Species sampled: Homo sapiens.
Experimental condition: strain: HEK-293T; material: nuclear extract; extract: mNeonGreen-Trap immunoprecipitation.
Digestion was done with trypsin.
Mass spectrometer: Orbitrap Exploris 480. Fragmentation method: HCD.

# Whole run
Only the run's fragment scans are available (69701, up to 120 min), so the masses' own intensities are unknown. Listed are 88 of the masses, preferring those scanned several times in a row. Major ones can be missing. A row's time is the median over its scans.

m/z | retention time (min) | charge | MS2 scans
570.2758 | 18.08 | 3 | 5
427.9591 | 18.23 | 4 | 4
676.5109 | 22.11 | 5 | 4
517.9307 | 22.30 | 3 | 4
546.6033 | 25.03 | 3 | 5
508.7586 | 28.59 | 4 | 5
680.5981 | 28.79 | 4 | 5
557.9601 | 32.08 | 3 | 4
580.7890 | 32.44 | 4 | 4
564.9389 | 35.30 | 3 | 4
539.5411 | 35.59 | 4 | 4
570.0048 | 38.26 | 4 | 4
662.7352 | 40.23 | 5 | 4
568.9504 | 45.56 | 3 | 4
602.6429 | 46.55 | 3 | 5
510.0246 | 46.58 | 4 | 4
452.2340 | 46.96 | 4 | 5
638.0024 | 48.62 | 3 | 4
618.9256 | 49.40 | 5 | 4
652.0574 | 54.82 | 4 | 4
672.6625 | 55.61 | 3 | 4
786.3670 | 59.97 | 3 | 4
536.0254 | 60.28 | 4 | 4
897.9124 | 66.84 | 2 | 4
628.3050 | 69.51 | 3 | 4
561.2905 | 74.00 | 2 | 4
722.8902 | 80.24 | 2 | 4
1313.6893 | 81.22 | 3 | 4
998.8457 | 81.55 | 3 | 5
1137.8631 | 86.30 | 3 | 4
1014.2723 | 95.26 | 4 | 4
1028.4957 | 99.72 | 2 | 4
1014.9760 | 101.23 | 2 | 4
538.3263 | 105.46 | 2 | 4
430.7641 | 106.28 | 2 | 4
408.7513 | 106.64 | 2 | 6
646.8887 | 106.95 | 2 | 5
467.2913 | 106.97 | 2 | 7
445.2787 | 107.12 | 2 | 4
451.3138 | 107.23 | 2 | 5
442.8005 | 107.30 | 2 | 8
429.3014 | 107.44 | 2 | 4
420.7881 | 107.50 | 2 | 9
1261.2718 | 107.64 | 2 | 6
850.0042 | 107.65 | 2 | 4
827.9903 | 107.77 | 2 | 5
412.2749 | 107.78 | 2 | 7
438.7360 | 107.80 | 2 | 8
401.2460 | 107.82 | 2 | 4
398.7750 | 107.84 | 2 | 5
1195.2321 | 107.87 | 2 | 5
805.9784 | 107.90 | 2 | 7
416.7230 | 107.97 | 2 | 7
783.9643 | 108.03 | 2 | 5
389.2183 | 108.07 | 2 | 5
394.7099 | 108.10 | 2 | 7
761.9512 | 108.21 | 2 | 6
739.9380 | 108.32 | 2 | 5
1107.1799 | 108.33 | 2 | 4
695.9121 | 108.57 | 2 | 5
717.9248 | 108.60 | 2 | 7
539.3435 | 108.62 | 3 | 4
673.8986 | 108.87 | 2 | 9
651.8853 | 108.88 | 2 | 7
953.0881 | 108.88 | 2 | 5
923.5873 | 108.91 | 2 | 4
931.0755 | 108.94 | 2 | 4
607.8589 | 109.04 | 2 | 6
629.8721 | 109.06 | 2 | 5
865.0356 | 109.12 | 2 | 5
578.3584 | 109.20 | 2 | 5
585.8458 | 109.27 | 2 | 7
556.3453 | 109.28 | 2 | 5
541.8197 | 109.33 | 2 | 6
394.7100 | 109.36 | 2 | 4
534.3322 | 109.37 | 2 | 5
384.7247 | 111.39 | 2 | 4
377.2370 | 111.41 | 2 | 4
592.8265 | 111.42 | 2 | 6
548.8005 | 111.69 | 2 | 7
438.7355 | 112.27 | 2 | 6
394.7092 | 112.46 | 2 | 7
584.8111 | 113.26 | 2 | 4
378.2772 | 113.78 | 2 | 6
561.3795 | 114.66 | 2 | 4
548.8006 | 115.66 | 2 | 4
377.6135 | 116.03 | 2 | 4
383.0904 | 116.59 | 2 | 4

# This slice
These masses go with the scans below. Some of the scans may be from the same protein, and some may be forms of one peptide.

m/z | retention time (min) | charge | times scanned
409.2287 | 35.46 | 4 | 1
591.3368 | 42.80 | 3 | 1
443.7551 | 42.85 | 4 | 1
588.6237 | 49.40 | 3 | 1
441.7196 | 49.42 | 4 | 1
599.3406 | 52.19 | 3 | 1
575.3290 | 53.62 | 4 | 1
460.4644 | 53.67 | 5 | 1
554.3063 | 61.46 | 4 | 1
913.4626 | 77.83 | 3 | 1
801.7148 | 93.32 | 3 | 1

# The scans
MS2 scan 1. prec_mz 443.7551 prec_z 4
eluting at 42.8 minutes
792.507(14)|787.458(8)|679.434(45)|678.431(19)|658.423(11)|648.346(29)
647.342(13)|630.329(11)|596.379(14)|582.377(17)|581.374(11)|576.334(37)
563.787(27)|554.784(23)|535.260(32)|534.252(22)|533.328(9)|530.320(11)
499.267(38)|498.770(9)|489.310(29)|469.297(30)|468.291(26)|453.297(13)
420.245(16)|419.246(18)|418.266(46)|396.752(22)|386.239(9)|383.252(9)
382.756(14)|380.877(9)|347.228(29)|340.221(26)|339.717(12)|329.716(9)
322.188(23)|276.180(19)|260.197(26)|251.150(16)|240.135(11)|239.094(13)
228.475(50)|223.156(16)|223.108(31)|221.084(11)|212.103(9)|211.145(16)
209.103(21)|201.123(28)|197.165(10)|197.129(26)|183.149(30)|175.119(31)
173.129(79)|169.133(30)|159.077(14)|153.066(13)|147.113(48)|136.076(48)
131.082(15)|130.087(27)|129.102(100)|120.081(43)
Candidates, best first:
#1 KEKPLPVICSTSAASLK [firm, 99%]
From: Sex comb on midleg-like protein 2 (SCML2, Q9UQR0)
Explained peaks:
792.507(14) b(7)|787.458(8) unassigned|679.434(45) unassigned|678.431(19) unassigned|658.423(11) unassigned|648.346(29) unassigned
647.342(13) unassigned|630.329(11) unassigned|596.379(14) b(5)|582.377(17) unassigned|581.374(11) unassigned|576.334(37) y(6)
563.787(27) unassigned|554.784(23) unassigned|535.260(32) unassigned|534.252(22) unassigned|533.328(9) unassigned|530.320(11) unassigned
499.267(38) unassigned|498.770(9) unassigned|489.310(29) y(5)|469.297(30) unassigned|468.291(26) unassigned|453.297(13) b(8)^2+
420.245(16) unassigned|419.246(18) unassigned|418.266(46) y(4)|396.752(22) b(7)^2+|386.239(9) b(3)|383.252(9) unassigned
382.756(14) unassigned|380.877(9) unassigned|347.228(29) y(3)|340.221(26) unassigned|339.717(12) unassigned|329.716(9) unassigned
322.188(23) unassigned|276.180(19) unassigned|260.197(26) y(2)|251.150(16) unassigned|240.135(11) b(2)-H2O|239.094(13) unassigned
228.475(50) unassigned|223.156(16) unassigned|223.108(31) unassigned|221.084(11) unassigned|212.103(9) unassigned|211.145(16) unassigned
209.103(21) unassigned|201.123(28) y(4)-NH3^2+|197.165(10) unassigned|197.129(26) unassigned|183.149(30) unassigned|175.119(31) unassigned
173.129(79) unassigned|169.133(30) unassigned|159.077(14) unassigned|153.066(13) unassigned|147.113(48) y(1)|136.076(48) unassigned
131.082(15) unassigned|130.087(27) y(1)-NH3|129.102(100) y(1)-H2O|120.081(43) unassigned
Likely co-fragmented peptide: KFEEIPIAHIK (3+, m/z 442.26): 468.291 y(4), 534.252 b(4), 581.374 y(5), 647.342 b(5), 678.431 y(6)

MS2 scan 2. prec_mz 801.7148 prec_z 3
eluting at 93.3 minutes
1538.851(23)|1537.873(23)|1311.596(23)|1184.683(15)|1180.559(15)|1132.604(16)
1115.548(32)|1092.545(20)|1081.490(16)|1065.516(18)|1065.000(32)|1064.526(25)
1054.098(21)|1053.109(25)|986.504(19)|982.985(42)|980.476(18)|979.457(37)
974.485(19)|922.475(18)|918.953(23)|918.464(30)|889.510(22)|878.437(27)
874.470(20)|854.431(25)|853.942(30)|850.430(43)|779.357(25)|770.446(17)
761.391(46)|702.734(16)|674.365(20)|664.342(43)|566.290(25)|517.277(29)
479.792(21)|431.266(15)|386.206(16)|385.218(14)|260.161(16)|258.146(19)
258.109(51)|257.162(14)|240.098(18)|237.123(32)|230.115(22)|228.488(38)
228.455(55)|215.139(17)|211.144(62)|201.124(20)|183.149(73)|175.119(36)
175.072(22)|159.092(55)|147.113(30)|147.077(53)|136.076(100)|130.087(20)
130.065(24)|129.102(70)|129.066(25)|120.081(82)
Candidates, best first:
#1 SSTYEELDRVMIEWFNQQK [firm, 99%]
From: Tigger transposable element-derived protein 2 (TIGD2, Q4W5G0)
Explained peaks:
1538.851(23) unassigned|1537.873(23) unassigned|1311.596(23) b(11)|1184.683(15) unassigned|1180.559(15) b(10)|1132.604(16) unassigned
1115.548(32) unassigned|1092.545(20) y(8)|1081.490(16) b(9)|1065.516(18) unassigned|1065.000(32) b(17)^2+|1064.526(25) y(16)^2+
1054.098(21) unassigned|1053.109(25) unassigned|986.504(19) unassigned|982.985(42) y(15)^2+|980.476(18) unassigned|979.457(37) y(7)
974.485(19) y(15)-NH3^2+|922.475(18) unassigned|918.953(23) unassigned|918.464(30) y(14)^2+|889.510(22) unassigned|878.437(27) unassigned
874.470(20) unassigned|854.431(25) unassigned|853.942(30) y(13)^2+|850.430(43) y(6)|779.357(25) unassigned|770.446(17) unassigned
761.391(46) unassigned|702.734(16) unassigned|674.365(20) unassigned|664.342(43) y(5)|566.290(25) unassigned|517.277(29) y(4)
479.792(21) unassigned|431.266(15) unassigned|386.206(16) y(3)-NH3|385.218(14) y(3)-H2O|260.161(16) unassigned|258.146(19) y(2)-NH3
258.109(51) b(3)-H2O|257.162(14) y(2)-H2O|240.098(18) unassigned|237.123(32) unassigned|230.115(22) unassigned|228.488(38) unassigned
228.455(55) unassigned|215.139(17) unassigned|211.144(62) unassigned|201.124(20) unassigned|183.149(73) unassigned|175.119(36) unassigned
175.072(22) b(2)|159.092(55) imm(W)|147.113(30) y(1)|147.077(53) a(2)|136.076(100) imm(Y)|130.087(20) y(1)-NH3
130.065(24) unassigned|129.102(70) y(1)-H2O|129.066(25) unassigned|120.081(82) imm(F)

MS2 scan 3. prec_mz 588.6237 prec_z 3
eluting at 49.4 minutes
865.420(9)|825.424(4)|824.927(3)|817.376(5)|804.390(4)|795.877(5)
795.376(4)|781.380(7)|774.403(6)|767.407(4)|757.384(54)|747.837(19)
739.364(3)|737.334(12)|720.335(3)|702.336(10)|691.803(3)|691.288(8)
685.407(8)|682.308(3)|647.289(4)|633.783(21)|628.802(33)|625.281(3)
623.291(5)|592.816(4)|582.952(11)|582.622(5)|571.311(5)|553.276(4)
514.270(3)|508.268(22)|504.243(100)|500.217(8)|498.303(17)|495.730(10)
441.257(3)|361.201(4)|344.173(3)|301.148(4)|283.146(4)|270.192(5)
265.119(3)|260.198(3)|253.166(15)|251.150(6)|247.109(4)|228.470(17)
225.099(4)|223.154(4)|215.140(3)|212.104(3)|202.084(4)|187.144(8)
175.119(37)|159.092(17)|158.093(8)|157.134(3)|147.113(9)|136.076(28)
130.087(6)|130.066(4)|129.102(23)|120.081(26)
Candidates, best first:
#1 LRLDGSDNRNDFWR [firm, 99%]
From: Sex comb on midleg-like protein 2 (SCML2, Q9UQR0)
Explained peaks:
865.420(9) unassigned|825.424(4) unassigned|824.927(3) unassigned|817.376(5) y(13)-NH3^2+|804.390(4) unassigned|795.877(5) b(13)^2+ 13C
795.376(4) b(13)^2+|781.380(7) unassigned|774.403(6) unassigned|767.407(4) unassigned|757.384(54) b(7)|747.837(19) y(12)^2+
739.364(3) unassigned|737.334(12) y(5)|720.335(3) unassigned|702.336(10) b(12)^2+|691.803(3) unassigned|691.288(8) unassigned
685.407(8) unassigned|682.308(3) unassigned|647.289(4) unassigned|633.783(21) y(10)^2+|628.802(33) b(11)^2+|625.281(3) unassigned
623.291(5) y(4)|592.816(4) unassigned|582.952(11) parent-NH3^3+|582.622(5) parent-H2O^3+|571.311(5) unassigned|553.276(4) unassigned
514.270(3) b(9)^2+|508.268(22) y(3)|504.243(100) y(7)^2+|500.217(8) internal DNRN|498.303(17) b(4)|495.730(10) y(7)-NH3^2+
441.257(3) unassigned|361.201(4) y(2)|344.173(3) y(2)-NH3|301.148(4) unassigned|283.146(4) unassigned|270.192(5) b(2)
265.119(3) unassigned|260.198(3) unassigned|253.166(15) b(2)-NH3|251.150(6) unassigned|247.109(4) unassigned|228.470(17) unassigned
225.099(4) unassigned|223.154(4) unassigned|215.140(3) unassigned|212.104(3) unassigned|202.084(4) unassigned|187.144(8) unassigned
175.119(37) y(1)|159.092(17) imm(W)|158.093(8) y(1)-NH3|157.134(3) unassigned|147.113(9) unassigned|136.076(28) unassigned
130.087(6) unassigned|130.066(4) unassigned|129.102(23) unassigned|120.081(26) imm(F)

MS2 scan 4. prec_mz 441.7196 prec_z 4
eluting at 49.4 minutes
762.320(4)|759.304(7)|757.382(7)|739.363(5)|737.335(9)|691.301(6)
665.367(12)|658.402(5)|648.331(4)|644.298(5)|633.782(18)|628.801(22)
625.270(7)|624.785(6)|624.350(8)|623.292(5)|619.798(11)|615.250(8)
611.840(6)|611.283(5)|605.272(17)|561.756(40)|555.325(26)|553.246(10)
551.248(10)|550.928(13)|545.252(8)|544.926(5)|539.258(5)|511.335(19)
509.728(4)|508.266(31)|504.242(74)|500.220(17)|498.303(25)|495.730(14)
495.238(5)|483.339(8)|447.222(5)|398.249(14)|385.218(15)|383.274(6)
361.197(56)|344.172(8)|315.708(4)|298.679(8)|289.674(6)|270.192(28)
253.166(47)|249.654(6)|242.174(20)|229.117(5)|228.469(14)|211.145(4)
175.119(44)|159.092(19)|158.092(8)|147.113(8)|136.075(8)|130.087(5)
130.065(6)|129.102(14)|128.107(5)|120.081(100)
Same neutral mass as scan 3, in a different charge state and at about the same time. Shared peaks include that scan's b(11)^2+, y(1), y(2), y(3), y(4), y(5), y(7)^2+ and y(10)^2+.
Candidates, best first:
#1 LRLDGSDNRNDFWR [firm, 99%]
From: Sex comb on midleg-like protein 2 (SCML2, Q9UQR0)
Explained peaks:
762.320(4) unassigned|759.304(7) unassigned|757.382(7) b(7)|739.363(5) unassigned|737.335(9) y(5)|691.301(6) y(11)^2+
665.367(12) unassigned|658.402(5) unassigned|648.331(4) unassigned|644.298(5) unassigned|633.782(18) y(10)^2+|628.801(22) b(11)^2+
625.270(7) y(10)-NH3^2+|624.785(6) unassigned|624.350(8) b(6)-H2O|623.292(5) y(4)|619.798(11) b(11)-H2O^2+|615.250(8) unassigned
611.840(6) unassigned|611.283(5) unassigned|605.272(17) y(9)^2+|561.756(40) y(8)^2+|555.325(26) b(5)|553.246(10) y(8)-NH3^2+
551.248(10) unassigned|550.928(13) y(13)^3+|545.252(8) unassigned|544.926(5) unassigned|539.258(5) unassigned|511.335(19) unassigned
509.728(4) unassigned|508.266(31) y(3)|504.242(74) y(7)^2+|500.220(17) internal DNRN|498.303(25) b(4)|495.730(14) y(7)-NH3^2+
495.238(5) y(7)-H2O^2+|483.339(8) unassigned|447.222(5) y(6)^2+|398.249(14) unassigned|385.218(15) internal RLD|383.274(6) b(3)
361.197(56) y(2)|344.172(8) y(2)-NH3|315.708(4) unassigned|298.679(8) unassigned|289.674(6) unassigned|270.192(28) b(2)
253.166(47) b(2)-NH3|249.654(6) b(4)^2+|242.174(20) unassigned|229.117(5) internal LD|228.469(14) unassigned|211.145(4) unassigned
175.119(44) y(1)|159.092(19) imm(W)|158.092(8) y(1)-NH3|147.113(8) unassigned|136.075(8) unassigned|130.087(5) unassigned
130.065(6) unassigned|129.102(14) unassigned|128.107(5) unassigned|120.081(100) imm(F)

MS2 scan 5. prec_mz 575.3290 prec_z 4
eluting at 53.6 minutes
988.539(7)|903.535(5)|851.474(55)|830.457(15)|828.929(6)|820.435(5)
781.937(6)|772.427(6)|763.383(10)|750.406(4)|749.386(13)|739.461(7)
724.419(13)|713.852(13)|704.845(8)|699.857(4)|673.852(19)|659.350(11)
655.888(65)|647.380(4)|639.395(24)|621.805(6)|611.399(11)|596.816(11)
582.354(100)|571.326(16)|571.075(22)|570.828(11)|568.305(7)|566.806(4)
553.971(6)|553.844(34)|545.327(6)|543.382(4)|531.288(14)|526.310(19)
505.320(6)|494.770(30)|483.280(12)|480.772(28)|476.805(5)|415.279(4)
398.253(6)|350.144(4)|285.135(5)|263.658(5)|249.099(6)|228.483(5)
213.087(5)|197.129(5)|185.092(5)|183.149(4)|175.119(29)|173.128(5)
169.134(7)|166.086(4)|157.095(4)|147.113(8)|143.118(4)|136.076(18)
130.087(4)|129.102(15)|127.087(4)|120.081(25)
Candidates, best first:
#1 RIQQLPDHFGPGPVNVVLRR [firm, 99%]
From: Sex comb on midleg-like protein 2 (SCML2, Q9UQR0)
Explained peaks:
988.539(7) b(8)|903.535(5) unassigned|851.474(55) b(7)|830.457(15) y(15)^2+|828.929(6) b(15)^2+|820.435(5) unassigned
781.937(6) y(14)^2+|772.427(6) unassigned|763.383(10) unassigned|750.406(4) unassigned|749.386(13) unassigned|739.461(7) y(6)-NH3
724.419(13) y(13)^2+|713.852(13) unassigned|704.845(8) unassigned|699.857(4) unassigned|673.852(19) b(12)^2+|659.350(11) unassigned
655.888(65) y(12)^2+|647.380(4) y(12)-NH3^2+|639.395(24) b(5)|621.805(6) unassigned|611.399(11) a(5)|596.816(11) b(10)^2+
582.354(100) y(11)^2+|571.326(16) parent-NH3^4+ 13C|571.075(22) parent-NH3^4+|570.828(11) parent-H2O^4+|568.305(7) b(9)^2+|566.806(4) unassigned
553.971(6) y(15)^3+|553.844(34) y(10)^2+|545.327(6) y(10)-NH3^2+|543.382(4) unassigned|531.288(14) unassigned|526.310(19) b(4)
505.320(6) y(9)^2+|494.770(30) b(8)^2+|483.280(12) y(13)^3+|480.772(28) unassigned|476.805(5) y(8)^2+|415.279(4) unassigned
398.253(6) b(3)|350.144(4) internal PDH|285.135(5) internal HF|263.658(5) b(4)^2+|249.099(6) unassigned|228.483(5) unassigned
213.087(5) internal PD|197.129(5) internal PV|185.092(5) internal PD-CO|183.149(4) unassigned|175.119(29) y(1)|173.128(5) unassigned
169.134(7) internal PV-CO|166.086(4) unassigned|157.095(4) unassigned|147.113(8) unassigned|143.118(4) unassigned|136.076(18) unassigned
130.087(4) unassigned|129.102(15) unassigned|127.087(4) b(2)-NH3^2+|120.081(25) imm(F)

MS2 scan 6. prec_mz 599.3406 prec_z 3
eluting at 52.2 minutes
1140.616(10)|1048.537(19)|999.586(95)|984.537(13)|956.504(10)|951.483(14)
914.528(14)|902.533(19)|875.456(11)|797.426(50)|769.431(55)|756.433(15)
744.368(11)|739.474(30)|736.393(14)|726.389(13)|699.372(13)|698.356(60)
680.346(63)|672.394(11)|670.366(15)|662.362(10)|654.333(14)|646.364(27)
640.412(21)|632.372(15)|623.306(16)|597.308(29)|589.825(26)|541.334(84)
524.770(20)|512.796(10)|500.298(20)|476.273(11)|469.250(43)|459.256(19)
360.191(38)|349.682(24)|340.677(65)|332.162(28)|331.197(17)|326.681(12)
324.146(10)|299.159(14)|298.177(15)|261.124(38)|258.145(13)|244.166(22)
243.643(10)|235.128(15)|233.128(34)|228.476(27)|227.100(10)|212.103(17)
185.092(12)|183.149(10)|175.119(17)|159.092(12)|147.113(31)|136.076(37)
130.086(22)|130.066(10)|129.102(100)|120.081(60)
Candidates, best first:
#1 RSPQQTVPYVVPLSPK [firm, 99%]
From: Sex comb on midleg-like protein 2 (SCML2, Q9UQR0)
Explained peaks:
1140.616(10) unassigned|1048.537(19) unassigned|999.586(95) y(9)|984.537(13) unassigned|956.504(10) unassigned|951.483(14) unassigned
914.528(14) unassigned|902.533(19) y(8)|875.456(11) unassigned|797.426(50) b(7)|769.431(55) a(7)|756.433(15) unassigned
744.368(11) unassigned|739.474(30) y(7)|736.393(14) unassigned|726.389(13) unassigned|699.372(13) unassigned|698.356(60) b(6)
680.346(63) b(6)-H2O|672.394(11) unassigned|670.366(15) a(6)|662.362(10) unassigned|654.333(14) unassigned|646.364(27) unassigned
640.412(21) unassigned|632.372(15) unassigned|623.306(16) unassigned|597.308(29) b(5)|589.825(26) unassigned|541.334(84) y(5)
524.770(20) unassigned|512.796(10) unassigned|500.298(20) y(9)^2+|476.273(11) unassigned|469.250(43) b(4)|459.256(19) internal VPYV
360.191(38) internal VPY|349.682(24) b(6)^2+|340.677(65) b(6)-H2O^2+|332.162(28) unassigned|331.197(17) y(3)|326.681(12) unassigned
324.146(10) unassigned|299.159(14) b(5)^2+|298.177(15) internal TVP|261.124(38) internal PY|258.145(13) unassigned|244.166(22) y(2)
243.643(10) unassigned|235.128(15) b(4)^2+|233.128(34) internal PY-CO|228.476(27) unassigned|227.100(10) unassigned|212.103(17) unassigned
185.092(12) internal SP|183.149(10) unassigned|175.119(17) unassigned|159.092(12) unassigned|147.113(31) y(1)|136.076(37) imm(Y)
130.086(22) y(1)-NH3|130.066(10) unassigned|129.102(100) y(1)-H2O|120.081(60) unassigned
Likely co-fragmented peptide: FKEQLTPSQIM(+15.99)SLEK (3+, m/z 598.98): 476.273 y(4), 623.306 y(5), 736.393 y(6), 951.483 y(8), 1048.537 y(9)

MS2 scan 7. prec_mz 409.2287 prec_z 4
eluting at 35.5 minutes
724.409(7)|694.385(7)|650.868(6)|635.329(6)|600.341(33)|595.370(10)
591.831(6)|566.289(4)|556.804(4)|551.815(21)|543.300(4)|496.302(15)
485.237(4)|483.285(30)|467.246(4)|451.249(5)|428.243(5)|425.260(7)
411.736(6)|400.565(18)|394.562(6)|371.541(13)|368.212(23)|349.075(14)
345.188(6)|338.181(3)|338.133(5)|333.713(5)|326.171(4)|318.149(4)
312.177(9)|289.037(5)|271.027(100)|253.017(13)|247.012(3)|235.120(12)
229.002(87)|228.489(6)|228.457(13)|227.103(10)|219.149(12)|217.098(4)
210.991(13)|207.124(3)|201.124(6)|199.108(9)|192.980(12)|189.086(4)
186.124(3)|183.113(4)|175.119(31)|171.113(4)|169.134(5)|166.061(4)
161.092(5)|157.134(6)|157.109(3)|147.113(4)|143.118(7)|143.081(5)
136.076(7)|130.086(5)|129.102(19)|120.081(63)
Candidates, best first:
#1 VFSTPHGLEVHVRR [firm, 99%]
From: Zinc finger protein Gfi-1b (GFI1B, Q5VTD9) (or a close relative)
Explained peaks:
724.409(7) unassigned|694.385(7) y(12)^2+|650.868(6) y(11)^2+|635.329(6) unassigned|600.341(33) y(10)^2+|595.370(10) unassigned
591.831(6) y(10)-NH3^2+|566.289(4) unassigned|556.804(4) unassigned|551.815(21) y(9)^2+|543.300(4) y(9)-NH3^2+|496.302(15) unassigned
485.237(4) unassigned|483.285(30) y(8)^2+|467.246(4) unassigned|451.249(5) unassigned|428.243(5) unassigned|425.260(7) unassigned
411.736(6) unassigned|400.565(18) y(10)^3+|394.562(6) unassigned|371.541(13) unassigned|368.212(23) y(9)^3+|349.075(14) unassigned
345.188(6) unassigned|338.181(3) unassigned|338.133(5) unassigned|333.713(5) y(5)^2+|326.171(4) unassigned|318.149(4) unassigned
312.177(9) unassigned|289.037(5) unassigned|271.027(100) unassigned|253.017(13) unassigned|247.012(3) unassigned|235.120(12) unassigned
229.002(87) unassigned|228.489(6) unassigned|228.457(13) unassigned|227.103(10) unassigned|219.149(12) a(2)|217.098(4) unassigned
210.991(13) unassigned|207.124(3) unassigned|201.124(6) unassigned|199.108(9) unassigned|192.980(12) unassigned|189.086(4) unassigned
186.124(3) unassigned|183.113(4) unassigned|175.119(31) y(1)|171.113(4) unassigned|169.134(5) unassigned|166.061(4) unassigned
161.092(5) unassigned|157.134(6) unassigned|157.109(3) y(1)-H2O|147.113(4) unassigned|143.118(7) unassigned|143.081(5) unassigned
136.076(7) unassigned|130.086(5) unassigned|129.102(19) unassigned|120.081(63) imm(F)

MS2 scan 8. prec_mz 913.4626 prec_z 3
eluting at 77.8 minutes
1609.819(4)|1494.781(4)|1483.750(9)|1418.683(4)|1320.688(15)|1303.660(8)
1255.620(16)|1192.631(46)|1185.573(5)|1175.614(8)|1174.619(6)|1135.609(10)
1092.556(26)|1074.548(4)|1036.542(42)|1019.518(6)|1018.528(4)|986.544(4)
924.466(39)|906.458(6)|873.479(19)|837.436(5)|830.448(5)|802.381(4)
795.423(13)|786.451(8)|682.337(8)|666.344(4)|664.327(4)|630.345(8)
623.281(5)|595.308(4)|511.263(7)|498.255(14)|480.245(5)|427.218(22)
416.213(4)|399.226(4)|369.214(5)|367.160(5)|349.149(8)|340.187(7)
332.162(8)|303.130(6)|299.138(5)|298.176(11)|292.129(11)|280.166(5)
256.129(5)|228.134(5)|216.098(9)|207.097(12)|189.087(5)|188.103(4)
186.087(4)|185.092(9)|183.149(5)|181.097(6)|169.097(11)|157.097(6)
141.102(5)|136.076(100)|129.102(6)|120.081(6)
Candidates, best first:
#1 SPIEPSALEPAYYQGVYSRPVLNTS [firm, 99%]
From: Hepatocyte nuclear factor 3-alpha (FOXA1, P55317)
Explained peaks:
1609.819(4) unassigned|1494.781(4) unassigned|1483.750(9) y(13)|1418.683(4) b(13)|1320.688(15) y(12)|1303.660(8) y(12)-NH3
1255.620(16) b(12)|1192.631(46) y(11)|1185.573(5) unassigned|1175.614(8) y(11)-NH3|1174.619(6) y(11)-H2O|1135.609(10) y(10)
1092.556(26) b(11)|1074.548(4) b(11)-H2O|1036.542(42) y(9)|1019.518(6) y(9)-NH3|1018.528(4) y(9)-H2O|986.544(4) unassigned
924.466(39) b(9)|906.458(6) b(9)-H2O|873.479(19) y(8)|837.436(5) unassigned|830.448(5) unassigned|802.381(4) unassigned
795.423(13) b(8)|786.451(8) y(7)|682.337(8) b(7)|666.344(4) unassigned|664.327(4) b(7)-H2O|630.345(8) y(6)
623.281(5) internal PAYYQ|595.308(4) internal PIEPSA|511.263(7) unassigned|498.255(14) internal PSALE|480.245(5) unassigned|427.218(22) b(4)
416.213(4) y(4)-H2O|399.226(4) a(4)|369.214(5) internal PSAL|367.160(5) unassigned|349.149(8) internal YQG|340.187(7) internal PIE
332.162(8) internal PAY|303.130(6) y(3)-H2O|299.138(5) unassigned|298.176(11) b(3)|292.129(11) internal YQ|280.166(5) b(3)-H2O
256.129(5) internal PSA|228.134(5) internal LN|216.098(9) internal NT|207.097(12) y(2)|189.087(5) y(2)-H2O|188.103(4) internal NT-CO
186.087(4) internal QG|185.092(9) b(2)|183.149(5) unassigned|181.097(6) unassigned|169.097(11) internal PA|157.097(6) a(2)
141.102(5) internal PA-CO|136.076(100) imm(Y)|129.102(6) unassigned|120.081(6) unassigned

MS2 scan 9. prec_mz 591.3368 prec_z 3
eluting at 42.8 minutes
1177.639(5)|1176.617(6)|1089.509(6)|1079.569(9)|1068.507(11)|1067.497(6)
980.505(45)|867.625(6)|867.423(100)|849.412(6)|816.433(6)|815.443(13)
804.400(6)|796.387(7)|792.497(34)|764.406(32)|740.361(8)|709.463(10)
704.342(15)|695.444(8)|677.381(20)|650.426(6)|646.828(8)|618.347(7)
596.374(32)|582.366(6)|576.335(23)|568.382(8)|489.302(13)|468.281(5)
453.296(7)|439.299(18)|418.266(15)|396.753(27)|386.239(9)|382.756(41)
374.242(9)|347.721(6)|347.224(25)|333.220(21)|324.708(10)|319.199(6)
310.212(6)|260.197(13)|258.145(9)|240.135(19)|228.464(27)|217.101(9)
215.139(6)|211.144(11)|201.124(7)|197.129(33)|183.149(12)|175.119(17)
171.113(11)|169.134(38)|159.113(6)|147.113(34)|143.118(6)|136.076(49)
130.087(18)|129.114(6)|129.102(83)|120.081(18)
The same neutral mass as scan 1, at another charge and at about the same time. Recurring here: that scan's b(7)^2+, b(8)^2+, y(1), y(2), y(3), y(4), y(5) and y(6).
Candidates, best first:
#1 KEKPLPVICSTSAASLK [firm, 99%]
From: Sex comb on midleg-like protein 2 (SCML2, Q9UQR0)
Explained peaks:
1177.639(5) unassigned|1176.617(6) y(12)|1089.509(6) unassigned|1079.569(9) y(11)|1068.507(11) unassigned|1067.497(6) unassigned
980.505(45) y(10)|867.625(6) unassigned|867.423(100) y(9)|849.412(6) y(9)-H2O|816.433(6) unassigned|815.443(13) unassigned
804.400(6) unassigned|796.387(7) unassigned|792.497(34) b(7)|764.406(32) y(8)|740.361(8) unassigned|709.463(10) unassigned
704.342(15) unassigned|695.444(8) unassigned|677.381(20) y(7)|650.426(6) unassigned|646.828(8) unassigned|618.347(7) unassigned
596.374(32) b(5)|582.366(6) unassigned|576.335(23) y(6)|568.382(8) a(5)|489.302(13) y(5)|468.281(5) internal EKPL
453.296(7) b(8)^2+|439.299(18) unassigned|418.266(15) y(4)|396.753(27) b(7)^2+|386.239(9) b(3)|382.756(41) unassigned
374.242(9) unassigned|347.721(6) unassigned|347.224(25) y(3)|333.220(21) unassigned|324.708(10) unassigned|319.199(6) unassigned
310.212(6) internal LPV|260.197(13) y(2)|258.145(9) b(2)|240.135(19) b(2)-H2O|228.464(27) unassigned|217.101(9) internal IC
215.139(6) unassigned|211.144(11) internal PL|201.124(7) y(4)-NH3^2+|197.129(33) internal PV|183.149(12) internal PL-CO|175.119(17) unassigned
171.113(11) unassigned|169.134(38) internal PV-CO|159.113(6) unassigned|147.113(34) y(1)|143.118(6) unassigned|136.076(49) unassigned
130.087(18) y(1)-NH3|129.114(6) unassigned|129.102(83) y(1)-H2O|120.081(18) unassigned

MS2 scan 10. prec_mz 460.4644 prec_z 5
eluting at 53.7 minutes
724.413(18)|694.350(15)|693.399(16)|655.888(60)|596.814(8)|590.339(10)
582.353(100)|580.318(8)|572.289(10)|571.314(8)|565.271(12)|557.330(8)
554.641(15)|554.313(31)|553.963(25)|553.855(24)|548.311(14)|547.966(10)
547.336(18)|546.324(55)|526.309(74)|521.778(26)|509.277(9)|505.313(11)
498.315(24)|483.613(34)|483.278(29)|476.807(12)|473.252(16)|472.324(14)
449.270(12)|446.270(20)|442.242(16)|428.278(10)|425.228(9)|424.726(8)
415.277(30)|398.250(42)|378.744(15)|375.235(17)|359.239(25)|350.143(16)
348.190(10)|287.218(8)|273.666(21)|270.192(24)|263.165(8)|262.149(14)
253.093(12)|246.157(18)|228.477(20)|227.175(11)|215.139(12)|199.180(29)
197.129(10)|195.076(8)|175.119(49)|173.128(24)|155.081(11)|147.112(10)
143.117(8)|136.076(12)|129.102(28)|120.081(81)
The same neutral mass as scan 5, in a different charge state and at about the same time. Shared peaks include that scan's b(10)^2+, y(1), y(8)^2+, y(9)^2+, y(11)^2+, y(12)^2+, y(13)^2+ and y(13)^3+.
Candidates, best first:
#1 RIQQLPDHFGPGPVNVVLRR [firm, 99%]
From: Sex comb on midleg-like protein 2 (SCML2, Q9UQR0)
Explained peaks:
724.413(18) y(13)^2+|694.350(15) unassigned|693.399(16) unassigned|655.888(60) y(12)^2+|596.814(8) b(10)^2+|590.339(10) unassigned
582.353(100) y(11)^2+|580.318(8) unassigned|572.289(10) unassigned|571.314(8) unassigned|565.271(12) unassigned|557.330(8) unassigned
554.641(15) unassigned|554.313(31) unassigned|553.963(25) unassigned|553.855(24) unassigned|548.311(14) unassigned|547.966(10) unassigned
547.336(18) unassigned|546.324(55) unassigned|526.309(74) b(4)|521.778(26) unassigned|509.277(9) b(4)-NH3|505.313(11) y(9)^2+
498.315(24) a(4)|483.613(34) y(13)^3+ 13C|483.278(29) y(13)^3+|476.807(12) y(8)^2+|473.252(16) unassigned|472.324(14) unassigned
449.270(12) unassigned|446.270(20) unassigned|442.242(16) unassigned|428.278(10) y(7)^2+|425.228(9) unassigned|424.726(8) unassigned
415.277(30) unassigned|398.250(42) b(3)|378.744(15) y(6)^2+|375.235(17) unassigned|359.239(25) unassigned|350.143(16) internal PDH
348.190(10) unassigned|287.218(8) unassigned|273.666(21) unassigned|270.192(24) b(2)|263.165(8) unassigned|262.149(14) unassigned
253.093(12) unassigned|246.157(18) unassigned|228.477(20) unassigned|227.175(11) unassigned|215.139(12) unassigned|199.180(29) unassigned
197.129(10) unassigned|195.076(8) unassigned|175.119(49) y(1)|173.128(24) unassigned|155.081(11) unassigned|147.112(10) unassigned
143.117(8) unassigned|136.076(12) unassigned|129.102(28) unassigned|120.081(81) imm(F)

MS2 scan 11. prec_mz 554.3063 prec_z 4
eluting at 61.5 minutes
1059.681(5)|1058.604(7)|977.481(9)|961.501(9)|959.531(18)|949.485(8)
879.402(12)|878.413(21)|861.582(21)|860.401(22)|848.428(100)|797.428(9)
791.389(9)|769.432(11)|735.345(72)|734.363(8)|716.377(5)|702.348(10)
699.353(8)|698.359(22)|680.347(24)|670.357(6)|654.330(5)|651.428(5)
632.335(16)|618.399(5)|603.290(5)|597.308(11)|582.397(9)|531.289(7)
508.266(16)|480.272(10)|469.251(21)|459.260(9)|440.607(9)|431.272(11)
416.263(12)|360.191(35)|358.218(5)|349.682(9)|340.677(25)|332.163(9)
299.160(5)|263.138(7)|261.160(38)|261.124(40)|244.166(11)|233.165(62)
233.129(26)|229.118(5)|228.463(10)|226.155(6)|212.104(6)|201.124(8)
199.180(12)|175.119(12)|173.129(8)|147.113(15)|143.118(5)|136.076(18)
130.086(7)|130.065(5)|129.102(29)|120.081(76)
Relative to scan 6, the neutral mass is about 418.20 Da heavier. The peaks in common include that scan's b(4), b(5), b(5)^2+, b(6), b(6)^2+, b(7), y(1) and y(2). Shifted by that mass: scan 6's y(5) to 959.531 (y(8) here).
Candidates, best first:
#1 RSPQQTVPYVVPLS(+79.97)PKLPK [good, 95%]
From: Sex comb on midleg-like protein 2 (SCML2, Q9UQR0)
Explained peaks:
1059.681(5) y(10)-H3PO4|1058.604(7) y(9)|977.481(9) unassigned|961.501(9) unassigned|959.531(18) y(8)|949.485(8) unassigned
879.402(12) unassigned|878.413(21) unassigned|861.582(21) unassigned|860.401(22) unassigned|848.428(100) unassigned|797.428(9) b(7)
791.389(9) unassigned|769.432(11) a(7)|735.345(72) unassigned|734.363(8) unassigned|716.377(5) internal PLS(+79.97)PKL|702.348(10) unassigned
699.353(8) unassigned|698.359(22) b(6)|680.347(24) b(6)-H2O|670.357(6) unassigned|654.330(5) unassigned|651.428(5) y(6)-H3PO4
632.335(16) unassigned|618.399(5) unassigned|603.290(5) internal PLS(+79.97)PK|597.308(11) b(5)|582.397(9) y(5)|531.289(7) unassigned
508.266(16) unassigned|480.272(10) y(8)^2+|469.251(21) b(4)|459.260(9) internal VPYV|440.607(9) unassigned|431.272(11) unassigned
416.263(12) unassigned|360.191(35) internal VPY|358.218(5) unassigned|349.682(9) b(6)^2+|340.677(25) b(6)-H2O^2+|332.163(9) unassigned
299.160(5) b(5)^2+|263.138(7) unassigned|261.160(38) unassigned|261.124(40) unassigned|244.166(11) y(2)|233.165(62) unassigned
233.129(26) unassigned|229.118(5) unassigned|228.463(10) unassigned|226.155(6) y(2)-H2O|212.104(6) unassigned|201.124(8) unassigned
199.180(12) unassigned|175.119(12) unassigned|173.129(8) unassigned|147.113(15) y(1)|143.118(5) unassigned|136.076(18) imm(Y)
130.086(7) y(1)-NH3|130.065(5) unassigned|129.102(29) y(1)-H2O|120.081(76) unassigned

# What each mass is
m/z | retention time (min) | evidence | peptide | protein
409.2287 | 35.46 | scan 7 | VFSTPHGLEVHVRR | GFI1B (or a close relative)
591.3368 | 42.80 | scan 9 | KEKPLPVICSTSAASLK | SCML2
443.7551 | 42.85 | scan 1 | KEKPLPVICSTSAASLK | SCML2
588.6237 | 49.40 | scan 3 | LRLDGSDNRNDFWR | SCML2
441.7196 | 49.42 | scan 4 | LRLDGSDNRNDFWR | SCML2
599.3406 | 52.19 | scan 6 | RSPQQTVPYVVPLSPK | SCML2
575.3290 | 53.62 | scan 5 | RIQQLPDHFGPGPVNVVLRR | SCML2
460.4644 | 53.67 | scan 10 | RIQQLPDHFGPGPVNVVLRR | SCML2
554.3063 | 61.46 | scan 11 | RSPQQTVPYVVPLS(+79.97)PKLPK | SCML2
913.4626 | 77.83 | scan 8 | SPIEPSALEPAYYQGVYSRPVLNTS | FOXA1
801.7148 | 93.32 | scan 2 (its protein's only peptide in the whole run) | SSTYEELDRVMIEWFNQQK | TIGD2 (rests on one peptide)

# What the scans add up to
- Scans 1, 3, 4, 5, 6, 9, 10 and 11: 5 peptides of Sex comb on midleg-like protein 2 (SCML2, Q9UQR0). These scans cover residues 95-108, 316-332, 375-394 and 498-516 of its 700 residues.